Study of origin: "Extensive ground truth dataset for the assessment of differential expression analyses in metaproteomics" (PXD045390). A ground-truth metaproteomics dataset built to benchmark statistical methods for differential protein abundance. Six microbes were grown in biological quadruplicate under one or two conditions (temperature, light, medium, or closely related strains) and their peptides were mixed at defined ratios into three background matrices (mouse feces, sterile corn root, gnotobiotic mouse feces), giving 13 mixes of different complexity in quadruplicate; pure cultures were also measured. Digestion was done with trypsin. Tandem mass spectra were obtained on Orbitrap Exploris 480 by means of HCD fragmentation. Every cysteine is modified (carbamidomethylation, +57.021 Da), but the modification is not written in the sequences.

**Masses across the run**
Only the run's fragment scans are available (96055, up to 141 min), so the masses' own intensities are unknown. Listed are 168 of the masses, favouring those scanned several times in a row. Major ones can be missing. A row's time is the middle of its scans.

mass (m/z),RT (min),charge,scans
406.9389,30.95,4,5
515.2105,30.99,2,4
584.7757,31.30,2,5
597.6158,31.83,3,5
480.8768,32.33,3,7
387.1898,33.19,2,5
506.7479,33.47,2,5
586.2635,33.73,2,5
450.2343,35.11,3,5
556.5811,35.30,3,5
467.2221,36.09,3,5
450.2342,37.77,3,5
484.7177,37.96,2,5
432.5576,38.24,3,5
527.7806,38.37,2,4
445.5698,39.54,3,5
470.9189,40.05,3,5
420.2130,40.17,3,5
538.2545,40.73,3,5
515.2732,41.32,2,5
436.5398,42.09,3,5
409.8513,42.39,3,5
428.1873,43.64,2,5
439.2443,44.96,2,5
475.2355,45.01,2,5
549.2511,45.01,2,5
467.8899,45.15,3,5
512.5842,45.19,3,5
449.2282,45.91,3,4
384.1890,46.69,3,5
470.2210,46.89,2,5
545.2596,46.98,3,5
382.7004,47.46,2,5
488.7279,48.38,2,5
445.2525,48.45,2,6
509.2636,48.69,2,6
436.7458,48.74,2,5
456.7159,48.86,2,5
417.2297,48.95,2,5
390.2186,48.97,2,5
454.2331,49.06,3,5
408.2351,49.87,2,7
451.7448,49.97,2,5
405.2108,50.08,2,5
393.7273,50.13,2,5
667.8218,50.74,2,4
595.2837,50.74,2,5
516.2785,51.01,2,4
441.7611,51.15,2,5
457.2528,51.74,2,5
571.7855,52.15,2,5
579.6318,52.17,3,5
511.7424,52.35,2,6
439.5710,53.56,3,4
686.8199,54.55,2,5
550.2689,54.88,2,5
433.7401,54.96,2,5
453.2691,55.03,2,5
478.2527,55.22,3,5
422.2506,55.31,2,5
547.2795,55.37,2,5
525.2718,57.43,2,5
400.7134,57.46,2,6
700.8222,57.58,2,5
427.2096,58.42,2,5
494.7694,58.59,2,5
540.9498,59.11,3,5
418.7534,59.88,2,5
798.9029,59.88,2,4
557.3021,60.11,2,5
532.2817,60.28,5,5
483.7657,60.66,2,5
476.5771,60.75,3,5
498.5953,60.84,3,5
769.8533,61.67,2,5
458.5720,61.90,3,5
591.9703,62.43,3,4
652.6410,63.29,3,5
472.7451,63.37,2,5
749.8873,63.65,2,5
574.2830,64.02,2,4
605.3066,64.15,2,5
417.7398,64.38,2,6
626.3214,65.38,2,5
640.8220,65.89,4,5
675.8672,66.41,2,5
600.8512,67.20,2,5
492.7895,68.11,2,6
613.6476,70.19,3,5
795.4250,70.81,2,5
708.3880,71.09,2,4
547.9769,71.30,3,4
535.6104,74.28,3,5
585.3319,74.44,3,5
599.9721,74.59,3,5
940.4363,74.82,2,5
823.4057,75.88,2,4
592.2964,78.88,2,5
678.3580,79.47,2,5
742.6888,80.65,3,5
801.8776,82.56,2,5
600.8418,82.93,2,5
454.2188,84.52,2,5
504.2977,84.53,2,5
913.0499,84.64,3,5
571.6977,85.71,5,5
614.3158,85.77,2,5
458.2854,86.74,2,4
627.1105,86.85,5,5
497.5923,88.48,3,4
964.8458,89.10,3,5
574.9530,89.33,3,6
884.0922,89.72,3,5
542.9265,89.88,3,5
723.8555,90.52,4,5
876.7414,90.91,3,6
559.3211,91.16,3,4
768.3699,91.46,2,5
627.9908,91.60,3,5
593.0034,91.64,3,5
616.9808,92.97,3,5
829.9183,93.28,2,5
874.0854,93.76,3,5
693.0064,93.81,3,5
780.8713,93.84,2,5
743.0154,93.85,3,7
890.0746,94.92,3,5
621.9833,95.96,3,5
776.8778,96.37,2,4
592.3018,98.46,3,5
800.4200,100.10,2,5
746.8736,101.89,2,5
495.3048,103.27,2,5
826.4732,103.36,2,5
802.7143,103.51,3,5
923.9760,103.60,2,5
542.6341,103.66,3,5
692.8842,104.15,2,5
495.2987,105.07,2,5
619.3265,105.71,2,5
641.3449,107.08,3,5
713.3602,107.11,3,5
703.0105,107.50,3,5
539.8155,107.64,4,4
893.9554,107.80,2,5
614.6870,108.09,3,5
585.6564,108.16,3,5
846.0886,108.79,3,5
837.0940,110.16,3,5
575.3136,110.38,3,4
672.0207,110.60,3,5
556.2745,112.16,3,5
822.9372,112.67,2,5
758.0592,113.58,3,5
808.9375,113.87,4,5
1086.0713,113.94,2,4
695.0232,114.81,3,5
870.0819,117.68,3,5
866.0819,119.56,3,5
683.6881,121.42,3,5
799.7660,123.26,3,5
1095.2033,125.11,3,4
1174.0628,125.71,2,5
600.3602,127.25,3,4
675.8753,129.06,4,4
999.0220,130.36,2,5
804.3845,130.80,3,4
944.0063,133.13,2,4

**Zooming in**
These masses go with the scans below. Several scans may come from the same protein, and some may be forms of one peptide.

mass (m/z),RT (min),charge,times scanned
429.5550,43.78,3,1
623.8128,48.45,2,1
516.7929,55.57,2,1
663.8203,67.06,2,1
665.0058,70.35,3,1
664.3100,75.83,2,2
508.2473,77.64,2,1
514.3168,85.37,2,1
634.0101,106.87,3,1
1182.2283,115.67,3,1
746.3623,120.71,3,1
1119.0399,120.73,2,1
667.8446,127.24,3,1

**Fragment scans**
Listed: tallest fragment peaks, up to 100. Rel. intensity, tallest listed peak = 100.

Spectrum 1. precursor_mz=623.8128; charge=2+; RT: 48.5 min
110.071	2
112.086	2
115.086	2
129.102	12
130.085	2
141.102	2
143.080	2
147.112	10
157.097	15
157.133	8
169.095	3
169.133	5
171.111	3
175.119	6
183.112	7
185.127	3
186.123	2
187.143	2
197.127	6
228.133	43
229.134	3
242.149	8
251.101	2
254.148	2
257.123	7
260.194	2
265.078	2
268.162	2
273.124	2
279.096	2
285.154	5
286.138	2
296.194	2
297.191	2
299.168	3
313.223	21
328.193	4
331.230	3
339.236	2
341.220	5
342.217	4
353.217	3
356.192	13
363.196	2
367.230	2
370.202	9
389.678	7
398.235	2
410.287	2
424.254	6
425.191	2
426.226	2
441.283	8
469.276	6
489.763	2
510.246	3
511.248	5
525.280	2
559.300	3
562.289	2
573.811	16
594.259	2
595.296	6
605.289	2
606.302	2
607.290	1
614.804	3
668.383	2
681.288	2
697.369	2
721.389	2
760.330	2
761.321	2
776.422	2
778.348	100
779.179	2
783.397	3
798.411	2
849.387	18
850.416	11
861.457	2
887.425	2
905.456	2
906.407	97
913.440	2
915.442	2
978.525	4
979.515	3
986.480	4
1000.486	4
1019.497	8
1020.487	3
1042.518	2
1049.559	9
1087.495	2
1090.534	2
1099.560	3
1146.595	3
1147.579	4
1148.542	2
Candidates:
1) VGAIGAPSCATSR [99%]
Protein: Trehalose 6-phosphate phosphatase (otsB, Q1M741, Rhizobium johnstonii)
Peaks accounted for:
- 112.09: imm R-NH3
- 129.10: a2
- 141.10: internal AP-CO
- 157.10: b2
- 157.13: internal AI-CO
- 169.10: internal AP
- 171.11: internal IG
- 175.12: y1
- 185.13: internal AI
- 228.13: b3
- 242.15: internal GAI
- 299.17: internal GAIG
- 313.22: a4
- 341.22: b4
- 363.20: y3
- 389.68: y7^2
- 398.24: b5
- 425.19: y8^2
- 441.28: a6
- 469.28: b6
- 510.25: y10^2
- 594.26: y5
- 614.80: prec-H2O^2
- 681.29: y6
- 760.33: y7-H2O
- 761.32: y7-NH3
- 778.35: y7
- 849.39: y8
- 906.41: y9
- 1019.50: y10
- 1090.53: y11
Probable co-eluting peptide: VPAKEQFDAIK, 2+, precursor 623.35. Ions: y1 147.11, b2 197.13, y2 260.19, b3 268.16, y3 331.23, y6 721.39, y8 978.53, y9 1049.56

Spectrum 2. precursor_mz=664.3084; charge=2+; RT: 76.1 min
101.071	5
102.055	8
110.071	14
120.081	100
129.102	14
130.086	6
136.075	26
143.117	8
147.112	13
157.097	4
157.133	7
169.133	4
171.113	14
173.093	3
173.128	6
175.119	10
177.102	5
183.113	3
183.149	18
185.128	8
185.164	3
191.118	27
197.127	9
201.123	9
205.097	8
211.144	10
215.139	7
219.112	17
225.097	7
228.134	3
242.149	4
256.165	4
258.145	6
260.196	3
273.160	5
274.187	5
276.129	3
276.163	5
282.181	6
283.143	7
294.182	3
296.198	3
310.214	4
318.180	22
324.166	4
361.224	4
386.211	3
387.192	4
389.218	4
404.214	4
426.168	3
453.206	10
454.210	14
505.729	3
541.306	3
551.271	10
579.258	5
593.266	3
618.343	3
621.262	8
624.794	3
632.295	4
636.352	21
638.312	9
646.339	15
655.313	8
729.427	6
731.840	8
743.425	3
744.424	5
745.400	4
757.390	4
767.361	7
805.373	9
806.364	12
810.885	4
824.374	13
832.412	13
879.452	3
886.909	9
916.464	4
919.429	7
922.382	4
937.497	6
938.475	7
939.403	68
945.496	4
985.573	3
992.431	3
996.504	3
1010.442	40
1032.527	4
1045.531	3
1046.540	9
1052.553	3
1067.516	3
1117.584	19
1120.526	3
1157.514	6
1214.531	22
Candidates:
1) IGFAN[+0.9840]GESFQEK [99%]
Protein: Calcium-binding lectin RapA2 (rapA2, Q1M755, Rhizobium johnstonii)
Peaks accounted for:
- 101.07: imm Q
- 102.06: imm E
- 120.08: imm F
- 129.10: y1-H2O
- 130.09: y1-NH3
- 143.12: a2
- 147.11: y1
- 171.11: b2
- 177.10: internal GF-CO
- 191.12: internal FA-CO
- 205.10: internal GF
- 219.11: internal FA
- 258.15: y2-H2O
- 318.18: b3
- 361.22: a4
- 389.22: b4
- 404.21: y3
- 505.73: y9^2
- 579.26: y10^2
- 638.31: y5
- 655.31: prec-H2O^2
- 767.36: y6
- 806.36: y7-H2O
- 824.37: y7
- 922.38: y8-NH3
- 939.40: y8
- 992.43: y9-H2O
- 1010.44: y9
- 1157.51: y10
- 1214.53: y11

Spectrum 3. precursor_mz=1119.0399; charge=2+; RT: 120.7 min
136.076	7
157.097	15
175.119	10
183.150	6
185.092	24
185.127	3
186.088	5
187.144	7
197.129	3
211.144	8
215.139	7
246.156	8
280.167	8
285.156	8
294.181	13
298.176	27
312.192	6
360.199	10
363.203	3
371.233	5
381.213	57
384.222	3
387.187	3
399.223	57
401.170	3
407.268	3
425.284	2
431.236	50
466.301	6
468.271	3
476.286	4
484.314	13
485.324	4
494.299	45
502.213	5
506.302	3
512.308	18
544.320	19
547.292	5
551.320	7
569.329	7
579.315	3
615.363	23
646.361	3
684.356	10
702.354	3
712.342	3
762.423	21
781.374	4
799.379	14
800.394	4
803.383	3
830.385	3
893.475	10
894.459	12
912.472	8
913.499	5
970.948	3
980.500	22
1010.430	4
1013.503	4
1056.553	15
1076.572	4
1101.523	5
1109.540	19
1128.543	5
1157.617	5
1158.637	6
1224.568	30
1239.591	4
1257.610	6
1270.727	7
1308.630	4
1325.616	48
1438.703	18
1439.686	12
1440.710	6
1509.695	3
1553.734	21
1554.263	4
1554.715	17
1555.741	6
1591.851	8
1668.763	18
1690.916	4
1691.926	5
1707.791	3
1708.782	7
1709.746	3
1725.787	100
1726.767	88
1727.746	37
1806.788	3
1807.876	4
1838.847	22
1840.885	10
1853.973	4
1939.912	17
Candidates:
1) SPITIGDDLTDESMFAIANAR [99%]
Protein: Trehalose 6-phosphate phosphatase (otsB, Q1M741, Rhizobium johnstonii)
Peaks accounted for:
- 157.10: a2
- 175.12: y1
- 183.15: internal PI-CO
- 185.09: b2
- 185.13: internal AI
- 186.09: internal AN
- 187.14: internal IT-CO
- 197.13: internal IT-H2O
- 211.14: internal PI
- 215.14: internal IT
- 246.16: y2
- 280.17: b3-H2O
- 294.18: internal PIT-H2O
- 298.18: b3
- 312.19: internal PIT
- 360.20: y3
- 381.21: b4-H2O
- 387.19: internal TIGD
- 399.22: b4
- 431.24: y4
- 484.31: a5
- 494.30: b5-H2O
- 512.31: b5
- 544.32: y5
- 551.32: b6-H2O
- 569.33: b6
- 615.36: y6
- 684.36: b7
- 762.42: y7
- 781.37: b8-H2O
- 799.38: b8
- 893.48: y8
- 894.46: b9-H2O
- 912.47: b9
- 980.50: y9
- 1013.50: b10
- 1109.54: y10
- 1128.54: b11
- 1224.57: y11
- 1325.62: y12
- 1438.70: y13
- 1553.73: y14
- 1668.76: y15
- 1725.79: y16
- 1838.85: y17
- 1939.91: y18

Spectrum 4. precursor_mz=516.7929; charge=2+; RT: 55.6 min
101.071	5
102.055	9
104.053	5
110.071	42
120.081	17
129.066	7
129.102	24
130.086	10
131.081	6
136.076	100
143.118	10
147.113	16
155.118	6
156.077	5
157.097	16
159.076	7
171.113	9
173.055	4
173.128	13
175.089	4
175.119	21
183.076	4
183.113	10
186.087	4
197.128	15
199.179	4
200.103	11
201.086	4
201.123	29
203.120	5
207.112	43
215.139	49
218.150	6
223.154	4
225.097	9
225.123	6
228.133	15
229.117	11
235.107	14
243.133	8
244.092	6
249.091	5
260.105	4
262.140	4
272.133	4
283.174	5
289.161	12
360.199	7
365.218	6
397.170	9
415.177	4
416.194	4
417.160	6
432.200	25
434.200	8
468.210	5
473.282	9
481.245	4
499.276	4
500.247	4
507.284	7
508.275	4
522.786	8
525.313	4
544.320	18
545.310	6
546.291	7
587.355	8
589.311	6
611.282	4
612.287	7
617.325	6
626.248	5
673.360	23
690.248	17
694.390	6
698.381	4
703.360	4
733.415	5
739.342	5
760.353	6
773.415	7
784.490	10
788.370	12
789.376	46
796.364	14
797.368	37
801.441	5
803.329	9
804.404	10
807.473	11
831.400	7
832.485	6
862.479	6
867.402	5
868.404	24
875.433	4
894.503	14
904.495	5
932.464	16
Candidates: unassigned
Part of the spectrum fits: VGAMEAIANR, 2+, precursor 516.27. Ions: b2 157.10, y1 175.12, b3 228.13, y2 289.16, y3 360.20, y4 473.28, y5 544.32, y6 673.36, y7 804.40, y9 932.46

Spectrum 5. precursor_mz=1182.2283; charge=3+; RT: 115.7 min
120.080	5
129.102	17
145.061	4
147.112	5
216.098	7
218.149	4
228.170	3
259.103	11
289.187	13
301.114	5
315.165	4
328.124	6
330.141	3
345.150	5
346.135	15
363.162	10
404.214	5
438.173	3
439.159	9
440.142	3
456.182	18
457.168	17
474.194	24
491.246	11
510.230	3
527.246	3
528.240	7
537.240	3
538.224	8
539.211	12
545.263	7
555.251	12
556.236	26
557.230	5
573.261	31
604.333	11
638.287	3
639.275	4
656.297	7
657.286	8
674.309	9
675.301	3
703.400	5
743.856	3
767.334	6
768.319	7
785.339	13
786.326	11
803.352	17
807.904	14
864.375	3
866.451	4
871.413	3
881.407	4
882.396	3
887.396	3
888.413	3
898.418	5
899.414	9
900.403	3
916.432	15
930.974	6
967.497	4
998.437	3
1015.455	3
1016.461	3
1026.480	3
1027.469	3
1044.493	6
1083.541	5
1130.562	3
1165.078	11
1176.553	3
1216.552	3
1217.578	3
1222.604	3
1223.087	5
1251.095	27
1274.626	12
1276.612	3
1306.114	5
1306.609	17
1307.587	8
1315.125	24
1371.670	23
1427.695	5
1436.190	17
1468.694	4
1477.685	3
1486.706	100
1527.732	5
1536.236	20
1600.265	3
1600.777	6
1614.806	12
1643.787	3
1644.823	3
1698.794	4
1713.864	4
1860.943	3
Candidates:
1) SGNSQVTEIQGDYGTFFVKPDGSYTYVLSDAAK [99%]
Protein: Calcium-binding lectin RapA2 (rapA2, Q1M755, Rhizobium johnstonii)
Peaks accounted for:
- 120.08: imm F
- 129.10: y1-H2O
- 145.06: b2
- 147.11: y1
- 216.10: internal SQ
- 218.15: y2
- 228.17: internal VK
- 259.10: b3
- 289.19: y3
- 301.11: internal QGD
- 315.17: internal SQV
- 328.12: b4-H2O
- 330.14: internal NSQ
- 346.14: b4
- 404.21: y4
- 456.18: b5-H2O
- 457.17: b5-NH3
- 474.19: b5
- 491.25: y5
- 527.25: internal YTYV
- 555.25: b6-H2O
- 556.24: b6-NH3
- 573.26: b6
- 604.33: y6
- 656.30: b7-H2O
- 657.29: b7-NH3
- 674.31: b7
- 703.40: y7
- 743.86: y14^2
- 785.34: b8-H2O
- 786.33: b8-NH3
- 803.35: b8
- 807.90: y15^2
- 866.45: y8
- 898.42: b9-H2O
- 899.41: b9-NH3
- 916.43: b9
- 930.97: y17^2
- 967.50: y9
- 1026.48: b10-H2O
- 1027.47: b10-NH3
- 1044.49: b10
- 1083.54: y20^2
- 1130.56: y10
- 1165.08: y21^2
- 1176.55: prec-NH3^3
- 1216.55: b12
- 1251.10: y23^2
- 1274.63: y12
- 1306.11: y24-H2O^2
- 1306.61: y24-NH3^2
- 1315.13: y24^2
- 1371.67: y25^2
- 1436.19: y26^2
- 1468.69: y14-H2O
- 1486.71: y14
- 1527.73: b28^2
- 1536.24: y28^2
- 1600.27: y29^2
- 1600.78: y29^2 13C
- 1614.81: y15
- 1643.79: y30^2
- 1713.86: y16
- 1860.94: y17

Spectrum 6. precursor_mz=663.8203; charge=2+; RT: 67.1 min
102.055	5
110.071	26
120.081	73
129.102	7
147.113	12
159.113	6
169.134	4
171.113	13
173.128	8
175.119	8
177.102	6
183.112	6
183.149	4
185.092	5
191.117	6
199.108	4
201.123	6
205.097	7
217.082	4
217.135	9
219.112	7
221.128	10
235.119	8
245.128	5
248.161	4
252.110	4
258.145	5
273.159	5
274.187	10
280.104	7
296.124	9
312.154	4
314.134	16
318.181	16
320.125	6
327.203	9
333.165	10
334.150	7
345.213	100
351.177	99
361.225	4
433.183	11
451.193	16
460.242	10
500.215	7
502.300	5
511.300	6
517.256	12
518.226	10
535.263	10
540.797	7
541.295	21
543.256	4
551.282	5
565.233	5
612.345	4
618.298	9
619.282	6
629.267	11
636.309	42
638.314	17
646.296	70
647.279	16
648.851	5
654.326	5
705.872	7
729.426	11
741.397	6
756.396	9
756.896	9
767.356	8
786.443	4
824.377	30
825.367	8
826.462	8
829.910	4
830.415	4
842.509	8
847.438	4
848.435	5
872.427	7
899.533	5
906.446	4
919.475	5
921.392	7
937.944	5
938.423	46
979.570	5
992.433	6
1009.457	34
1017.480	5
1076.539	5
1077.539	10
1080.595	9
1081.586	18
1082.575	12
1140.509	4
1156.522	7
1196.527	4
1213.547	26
Against scan 2, the neutral mass is about 0.98 Da lighter. The peaks in common include scan 2's b2, b3, y1, y5, y6 and y7. Shifted by that mass: that scan's y8 to 938.42, y9 to 1009.46, y10 to 1156.52, y11 to 1213.55.
Candidates:
1) IGFANGESFQEK [99%]
Protein: Calcium-binding lectin RapA2 (rapA2, Q1M755, Rhizobium johnstonii)
Peaks accounted for:
- 102.06: imm E
- 120.08: imm F
- 129.10: y1-H2O
- 147.11: y1
- 171.11: b2
- 258.15: y2-H2O
- 318.18: b3
- 543.26: b6-NH3
- 551.28: y4
- 638.31: y5
- 767.36: y6
- 824.38: y7
- 921.39: y8-NH3
- 938.42: y8
- 992.43: y9-NH3
- 1009.46: y9
- 1156.52: y10
- 1196.53: y11-NH3
- 1213.55: y11

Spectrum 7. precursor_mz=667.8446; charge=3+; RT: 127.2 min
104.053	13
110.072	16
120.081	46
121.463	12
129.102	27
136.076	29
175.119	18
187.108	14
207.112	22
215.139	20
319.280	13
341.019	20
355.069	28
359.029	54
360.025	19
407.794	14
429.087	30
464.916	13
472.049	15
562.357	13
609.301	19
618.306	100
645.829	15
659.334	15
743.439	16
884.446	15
Candidates: no peptide assigned

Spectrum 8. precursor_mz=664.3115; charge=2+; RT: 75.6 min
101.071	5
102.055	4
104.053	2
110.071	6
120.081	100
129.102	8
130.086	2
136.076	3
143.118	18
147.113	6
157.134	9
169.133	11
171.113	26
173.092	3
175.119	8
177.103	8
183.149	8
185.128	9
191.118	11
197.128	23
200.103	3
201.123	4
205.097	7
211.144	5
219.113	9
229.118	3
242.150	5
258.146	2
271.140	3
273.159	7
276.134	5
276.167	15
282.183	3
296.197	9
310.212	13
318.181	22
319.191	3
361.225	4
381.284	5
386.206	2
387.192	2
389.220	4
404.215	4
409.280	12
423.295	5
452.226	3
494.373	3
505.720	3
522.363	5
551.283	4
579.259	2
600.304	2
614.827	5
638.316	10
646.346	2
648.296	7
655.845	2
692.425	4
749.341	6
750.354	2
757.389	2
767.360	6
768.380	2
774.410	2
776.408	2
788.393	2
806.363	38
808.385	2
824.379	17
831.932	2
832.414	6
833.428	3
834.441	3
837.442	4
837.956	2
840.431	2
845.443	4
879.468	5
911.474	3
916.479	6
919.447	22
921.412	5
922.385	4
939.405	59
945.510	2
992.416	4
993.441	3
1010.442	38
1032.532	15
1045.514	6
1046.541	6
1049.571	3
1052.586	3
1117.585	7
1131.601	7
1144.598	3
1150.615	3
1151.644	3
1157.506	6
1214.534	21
Same precursor as scan 2 and at about the same time. The peaks in common include scan 2's y6, y7, y8, y9, y9^2, y10, y10^2 and y11.
Candidates:
1) IGFAN[+0.9840]GESFQEK [99%]
Protein: Calcium-binding lectin RapA2 (rapA2, Q1M755, Rhizobium johnstonii)
Peaks accounted for:
- 101.07: imm Q
- 102.06: imm E
- 120.08: imm F
- 129.10: y1-H2O
- 130.09: y1-NH3
- 143.12: a2
- 147.11: y1
- 171.11: b2
- 177.10: internal GF-CO
- 191.12: internal FA-CO
- 205.10: internal GF
- 219.11: internal FA
- 258.15: y2-H2O
- 276.13: internal FQ
- 318.18: b3
- 361.23: a4
- 386.21: y3-H2O
- 387.19: y3-NH3
- 389.22: b4
- 404.22: y3
- 505.72: y9^2
- 551.28: y4
- 579.26: y10^2
- 638.32: y5
- 749.34: y6-H2O
- 767.36: y6
- 806.36: y7-H2O
- 824.38: y7
- 922.39: y8-NH3
- 939.41: y8
- 1010.44: y9
- 1157.51: y10
- 1214.53: y11

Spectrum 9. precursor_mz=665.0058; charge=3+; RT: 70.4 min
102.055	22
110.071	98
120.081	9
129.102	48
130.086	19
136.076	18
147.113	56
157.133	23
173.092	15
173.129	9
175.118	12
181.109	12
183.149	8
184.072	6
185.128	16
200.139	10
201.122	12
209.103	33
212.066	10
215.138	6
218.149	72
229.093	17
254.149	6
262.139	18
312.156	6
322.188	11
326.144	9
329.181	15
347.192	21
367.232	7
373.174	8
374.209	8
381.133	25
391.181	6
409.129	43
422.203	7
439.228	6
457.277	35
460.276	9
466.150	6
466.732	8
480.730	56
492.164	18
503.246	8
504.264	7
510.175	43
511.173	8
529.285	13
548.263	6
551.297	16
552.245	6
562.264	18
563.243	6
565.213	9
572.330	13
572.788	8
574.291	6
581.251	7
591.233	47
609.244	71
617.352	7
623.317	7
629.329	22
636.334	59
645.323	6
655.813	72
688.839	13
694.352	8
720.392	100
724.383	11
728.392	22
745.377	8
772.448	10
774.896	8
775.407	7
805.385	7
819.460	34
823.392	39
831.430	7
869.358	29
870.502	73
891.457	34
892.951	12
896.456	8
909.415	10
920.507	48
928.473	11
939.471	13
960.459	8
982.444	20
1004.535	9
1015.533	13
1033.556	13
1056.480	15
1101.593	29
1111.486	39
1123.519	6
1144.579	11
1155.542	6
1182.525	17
Candidates:
1) HALTAEAEHYPGVLIEDK [99%]
Protein: Trehalose 6-phosphate phosphatase (otsB, Q1M741, Rhizobium johnstonii)
Peaks accounted for:
- 102.06: imm E
- 110.07: imm H
- 129.10: y1-H2O
- 130.09: y1-NH3
- 136.08: imm Y
- 147.11: y1
- 181.11: a2
- 209.10: b2
- 254.15: internal PGV
- 262.14: y2
- 312.16: b6^2
- 322.19: b3
- 367.23: internal PGVL
- 373.17: y3-H2O
- 391.18: y3
- 480.73: b9^2
- 504.26: y4
- 562.26: b10^2
- 617.35: y5
- 623.32: b6
- 688.84: b13^2
- 694.35: b7
- 745.38: b14^2
- 805.39: b8-H2O
- 823.39: b8
- 870.50: y8
- 892.95: y16^2
- 928.47: y17^2
- 960.46: b9
- 1015.53: y9-H2O
- 1033.56: y9
- 1123.52: b10
Probable co-eluting peptide: NNPLYVGDPGVGK, 2+, precursor 665.34. Ions: b2 229.09, b3 326.14, b4 439.23, y5 457.28, y7 629.33, y8 728.39, y9 891.46, y10 1004.54, y11 1101.59

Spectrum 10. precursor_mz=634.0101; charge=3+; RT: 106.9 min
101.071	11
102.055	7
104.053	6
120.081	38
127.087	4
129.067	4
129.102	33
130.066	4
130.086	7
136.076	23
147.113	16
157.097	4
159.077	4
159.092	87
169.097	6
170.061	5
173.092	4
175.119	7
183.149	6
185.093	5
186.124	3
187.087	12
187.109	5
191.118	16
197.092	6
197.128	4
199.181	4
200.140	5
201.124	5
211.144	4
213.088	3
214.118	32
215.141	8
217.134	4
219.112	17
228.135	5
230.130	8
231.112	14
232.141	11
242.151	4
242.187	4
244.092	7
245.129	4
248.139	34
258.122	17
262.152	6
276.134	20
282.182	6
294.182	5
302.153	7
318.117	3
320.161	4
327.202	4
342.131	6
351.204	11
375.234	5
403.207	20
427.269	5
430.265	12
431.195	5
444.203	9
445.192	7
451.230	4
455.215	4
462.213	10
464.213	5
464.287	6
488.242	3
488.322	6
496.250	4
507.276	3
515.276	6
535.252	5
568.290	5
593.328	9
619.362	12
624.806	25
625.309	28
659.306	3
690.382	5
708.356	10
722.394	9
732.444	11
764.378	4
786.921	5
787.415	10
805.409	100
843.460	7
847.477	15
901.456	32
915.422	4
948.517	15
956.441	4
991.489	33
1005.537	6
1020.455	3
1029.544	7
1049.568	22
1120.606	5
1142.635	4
Candidates: no confident match

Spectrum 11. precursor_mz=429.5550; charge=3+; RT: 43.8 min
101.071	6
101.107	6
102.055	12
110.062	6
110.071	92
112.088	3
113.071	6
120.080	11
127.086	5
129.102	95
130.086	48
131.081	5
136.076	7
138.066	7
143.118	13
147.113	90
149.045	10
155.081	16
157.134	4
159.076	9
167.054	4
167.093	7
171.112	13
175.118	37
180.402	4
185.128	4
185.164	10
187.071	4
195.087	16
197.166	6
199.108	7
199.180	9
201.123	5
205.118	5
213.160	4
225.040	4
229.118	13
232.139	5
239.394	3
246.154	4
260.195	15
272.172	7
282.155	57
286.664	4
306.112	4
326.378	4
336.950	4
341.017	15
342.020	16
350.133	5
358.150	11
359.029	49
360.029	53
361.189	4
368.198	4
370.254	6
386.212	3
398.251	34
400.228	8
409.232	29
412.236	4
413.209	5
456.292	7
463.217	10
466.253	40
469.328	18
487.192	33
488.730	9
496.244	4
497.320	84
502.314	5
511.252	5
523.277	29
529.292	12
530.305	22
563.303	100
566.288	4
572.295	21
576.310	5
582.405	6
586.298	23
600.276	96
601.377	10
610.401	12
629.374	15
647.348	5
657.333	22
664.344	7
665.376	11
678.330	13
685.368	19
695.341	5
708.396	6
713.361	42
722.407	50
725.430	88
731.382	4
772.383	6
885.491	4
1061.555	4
Candidates: not identified
Part of the spectrum fits: HGYELIK, 2+, precursor 430.24. Ions: y1 147.11, b2 195.09, y2 260.20, b3 358.15, b4 487.19, b5 600.28, b6 713.36, y6 722.41

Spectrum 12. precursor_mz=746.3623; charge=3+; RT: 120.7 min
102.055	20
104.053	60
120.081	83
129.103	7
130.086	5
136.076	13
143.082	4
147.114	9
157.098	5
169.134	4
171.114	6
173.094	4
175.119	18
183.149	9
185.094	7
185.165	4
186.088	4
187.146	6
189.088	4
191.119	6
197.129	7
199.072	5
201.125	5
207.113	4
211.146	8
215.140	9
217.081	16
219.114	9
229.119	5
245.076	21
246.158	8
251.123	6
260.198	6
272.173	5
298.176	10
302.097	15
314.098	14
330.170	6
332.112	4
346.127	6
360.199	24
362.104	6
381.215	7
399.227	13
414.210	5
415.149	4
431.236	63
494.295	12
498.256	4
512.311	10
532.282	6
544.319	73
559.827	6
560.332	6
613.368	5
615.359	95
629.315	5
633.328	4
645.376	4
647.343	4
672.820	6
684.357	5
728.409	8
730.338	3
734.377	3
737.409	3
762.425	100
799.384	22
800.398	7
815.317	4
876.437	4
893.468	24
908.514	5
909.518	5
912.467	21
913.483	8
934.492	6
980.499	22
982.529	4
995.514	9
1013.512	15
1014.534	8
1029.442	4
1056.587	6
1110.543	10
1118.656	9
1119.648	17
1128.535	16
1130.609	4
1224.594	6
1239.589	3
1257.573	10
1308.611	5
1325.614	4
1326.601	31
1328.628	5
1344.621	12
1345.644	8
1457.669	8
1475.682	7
The same neutral mass as scan 3, in a different charge state and at about the same time. Shared peaks include scan 3's y3, y4, y5, y6, y7, y8, y9 and y12.
Candidates:
1) SPITIGDDLTDESMFAIANAR [99%]
Protein: Trehalose 6-phosphate phosphatase (otsB, Q1M741, Rhizobium johnstonii)
Peaks accounted for:
- 102.06: imm E
- 104.05: imm M
- 120.08: imm F
- 157.10: a2
- 171.11: internal IG
- 175.12: y1
- 183.15: internal PI-CO
- 185.09: b2
- 186.09: internal AN
- 187.15: internal IT-CO
- 189.09: internal TD-CO
- 191.12: internal FA-CO
- 197.13: internal IT-H2O
- 199.07: internal TD-H2O
- 201.13: internal DL-CO
- 211.15: internal PI
- 215.14: internal IT
- 217.08: internal TD
- 219.11: internal FA
- 229.12: internal DL
- 245.08: internal DE
- 246.16: y2
- 298.18: b3
- 346.13: internal TDE
- 360.20: y3
- 381.22: b4-H2O
- 399.23: b4
- 414.21: y4-NH3
- 431.24: y4
- 494.30: b5-H2O
- 512.31: b5
- 544.32: y5
- 615.36: y6
- 684.36: b7
- 762.43: y7
- 799.38: b8
- 876.44: y8-NH3
- 893.47: y8
- 912.47: b9
- 980.50: y9
- 995.51: b10-H2O
- 1013.51: b10
- 1110.54: b11-H2O
- 1128.54: b11
- 1239.59: b12-H2O
- 1257.57: b12
- 1325.61: y12
- 1326.60: b13-H2O
- 1344.62: b13

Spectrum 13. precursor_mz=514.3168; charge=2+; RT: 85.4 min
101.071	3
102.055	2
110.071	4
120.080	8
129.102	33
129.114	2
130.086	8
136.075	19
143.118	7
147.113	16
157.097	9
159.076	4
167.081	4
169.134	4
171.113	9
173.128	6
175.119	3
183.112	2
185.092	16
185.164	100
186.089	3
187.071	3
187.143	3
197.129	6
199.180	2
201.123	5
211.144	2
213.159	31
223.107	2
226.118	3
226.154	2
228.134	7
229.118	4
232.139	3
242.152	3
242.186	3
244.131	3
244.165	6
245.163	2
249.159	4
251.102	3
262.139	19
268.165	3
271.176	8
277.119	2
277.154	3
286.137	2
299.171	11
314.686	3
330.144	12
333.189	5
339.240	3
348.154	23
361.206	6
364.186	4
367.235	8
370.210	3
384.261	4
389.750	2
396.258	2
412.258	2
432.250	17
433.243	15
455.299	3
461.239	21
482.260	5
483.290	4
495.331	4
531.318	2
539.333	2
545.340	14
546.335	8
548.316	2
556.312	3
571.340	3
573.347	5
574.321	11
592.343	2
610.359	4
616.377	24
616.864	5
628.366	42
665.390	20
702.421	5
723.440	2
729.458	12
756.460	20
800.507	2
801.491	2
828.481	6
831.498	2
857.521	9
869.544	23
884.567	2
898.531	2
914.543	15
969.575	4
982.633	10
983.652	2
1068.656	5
Candidates:
1) LGGALALVTGR [99%]
Protein: Trehalose 6-phosphate phosphatase (otsB, Q1M741, Rhizobium johnstonii)
Peaks accounted for:
- 129.11: imm R
- 143.12: a2
- 171.11: b2
- 175.12: y1
- 228.13: b3
- 232.14: y2
- 271.18: a4
- 299.17: b4
- 333.19: y3
- 384.26: a5
- 412.26: b5
- 455.30: a6
- 483.29: b6
- 545.34: y5
- 616.38: y6
- 729.46: y7
- 800.51: y8
- 857.52: y9
- 914.54: y10
Probable co-eluting peptide: IVPSYLLKPVAVDK, 3+, precursor 514.65. Ions: y1 147.11, b2 213.16, y2 262.14, y3 361.21, y5 531.32, y6 628.37, y7 756.46, y8 869.54, y9 982.63

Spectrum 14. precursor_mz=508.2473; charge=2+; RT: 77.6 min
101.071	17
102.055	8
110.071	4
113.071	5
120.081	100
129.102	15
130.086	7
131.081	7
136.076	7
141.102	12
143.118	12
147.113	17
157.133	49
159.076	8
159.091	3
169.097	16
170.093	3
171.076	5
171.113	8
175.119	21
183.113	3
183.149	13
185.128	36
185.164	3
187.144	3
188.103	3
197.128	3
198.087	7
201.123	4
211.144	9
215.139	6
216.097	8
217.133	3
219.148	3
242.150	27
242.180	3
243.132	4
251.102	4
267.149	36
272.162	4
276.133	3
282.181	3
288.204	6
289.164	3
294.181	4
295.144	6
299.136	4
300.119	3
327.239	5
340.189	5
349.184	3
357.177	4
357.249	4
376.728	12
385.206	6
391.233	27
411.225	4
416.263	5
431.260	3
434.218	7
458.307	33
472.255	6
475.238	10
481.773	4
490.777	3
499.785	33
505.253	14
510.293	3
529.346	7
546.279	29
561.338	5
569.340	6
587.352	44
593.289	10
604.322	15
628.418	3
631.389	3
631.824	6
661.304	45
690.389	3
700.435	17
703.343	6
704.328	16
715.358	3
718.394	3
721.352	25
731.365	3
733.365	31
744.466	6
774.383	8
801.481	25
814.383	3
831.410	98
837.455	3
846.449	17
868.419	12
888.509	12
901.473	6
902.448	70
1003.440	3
Candidates:
1) FFQSDPFK [99%]
Protein: Trehalose 6-phosphate phosphatase (otsB, Q1M741, Rhizobium johnstonii)
Peaks accounted for:
- 101.07: imm Q
- 120.08: imm F
- 129.10: y1-H2O
- 130.09: y1-NH3
- 147.11: y1
- 267.15: a2
- 294.18: y2
- 295.14: b2
- 300.12: internal SDP
- 391.23: y3
- 593.29: y5
- 703.34: y6-H2O
- 704.33: y6-NH3
- 721.35: y6
- 868.42: y7
Probable co-eluting peptide: IAGLDAWNR, 2+, precursor 508.27. Ions: y1 175.12, b2 185.13, b3 242.15, y2 289.16, y3 475.24, y4 546.28, y5 661.30, y7 831.41, y8 902.45

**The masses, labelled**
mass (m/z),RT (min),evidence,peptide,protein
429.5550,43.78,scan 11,unknown,-
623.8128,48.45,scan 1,VGAIGAPSCATSR,otsB
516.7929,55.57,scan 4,unknown,-
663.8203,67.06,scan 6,IGFANGESFQEK,rapA2
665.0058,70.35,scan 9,HALTAEAEHYPGVLIEDK,otsB
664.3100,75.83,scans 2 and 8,IGFAN[+0.9840]GESFQEK,rapA2
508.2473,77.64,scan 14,FFQSDPFK,otsB
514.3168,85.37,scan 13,LGGALALVTGR,otsB
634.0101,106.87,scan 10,unknown,-
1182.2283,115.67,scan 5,SGNSQVTEIQGDYGTFFVKPDGSYTYVLSDAAK,rapA2
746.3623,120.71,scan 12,SPITIGDDLTDESMFAIANAR,otsB
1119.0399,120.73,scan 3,SPITIGDDLTDESMFAIANAR,otsB
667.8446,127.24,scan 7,unknown,-

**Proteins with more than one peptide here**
- Scans 1, 3, 9, 12, 13 and 14: 5 peptides of Trehalose 6-phosphate phosphatase (otsB, Q1M741, Rhizobium johnstonii). These scans cover residues 65-75, 119-136, 194-201, 204-224 and 231-243 of its 259 residues.
- Scans 2, 5, 6 and 8: 2 peptides of Calcium-binding lectin RapA2 (rapA2, Q1M755, Rhizobium johnstonii). These scans cover residues 49-93 of its 236 residues.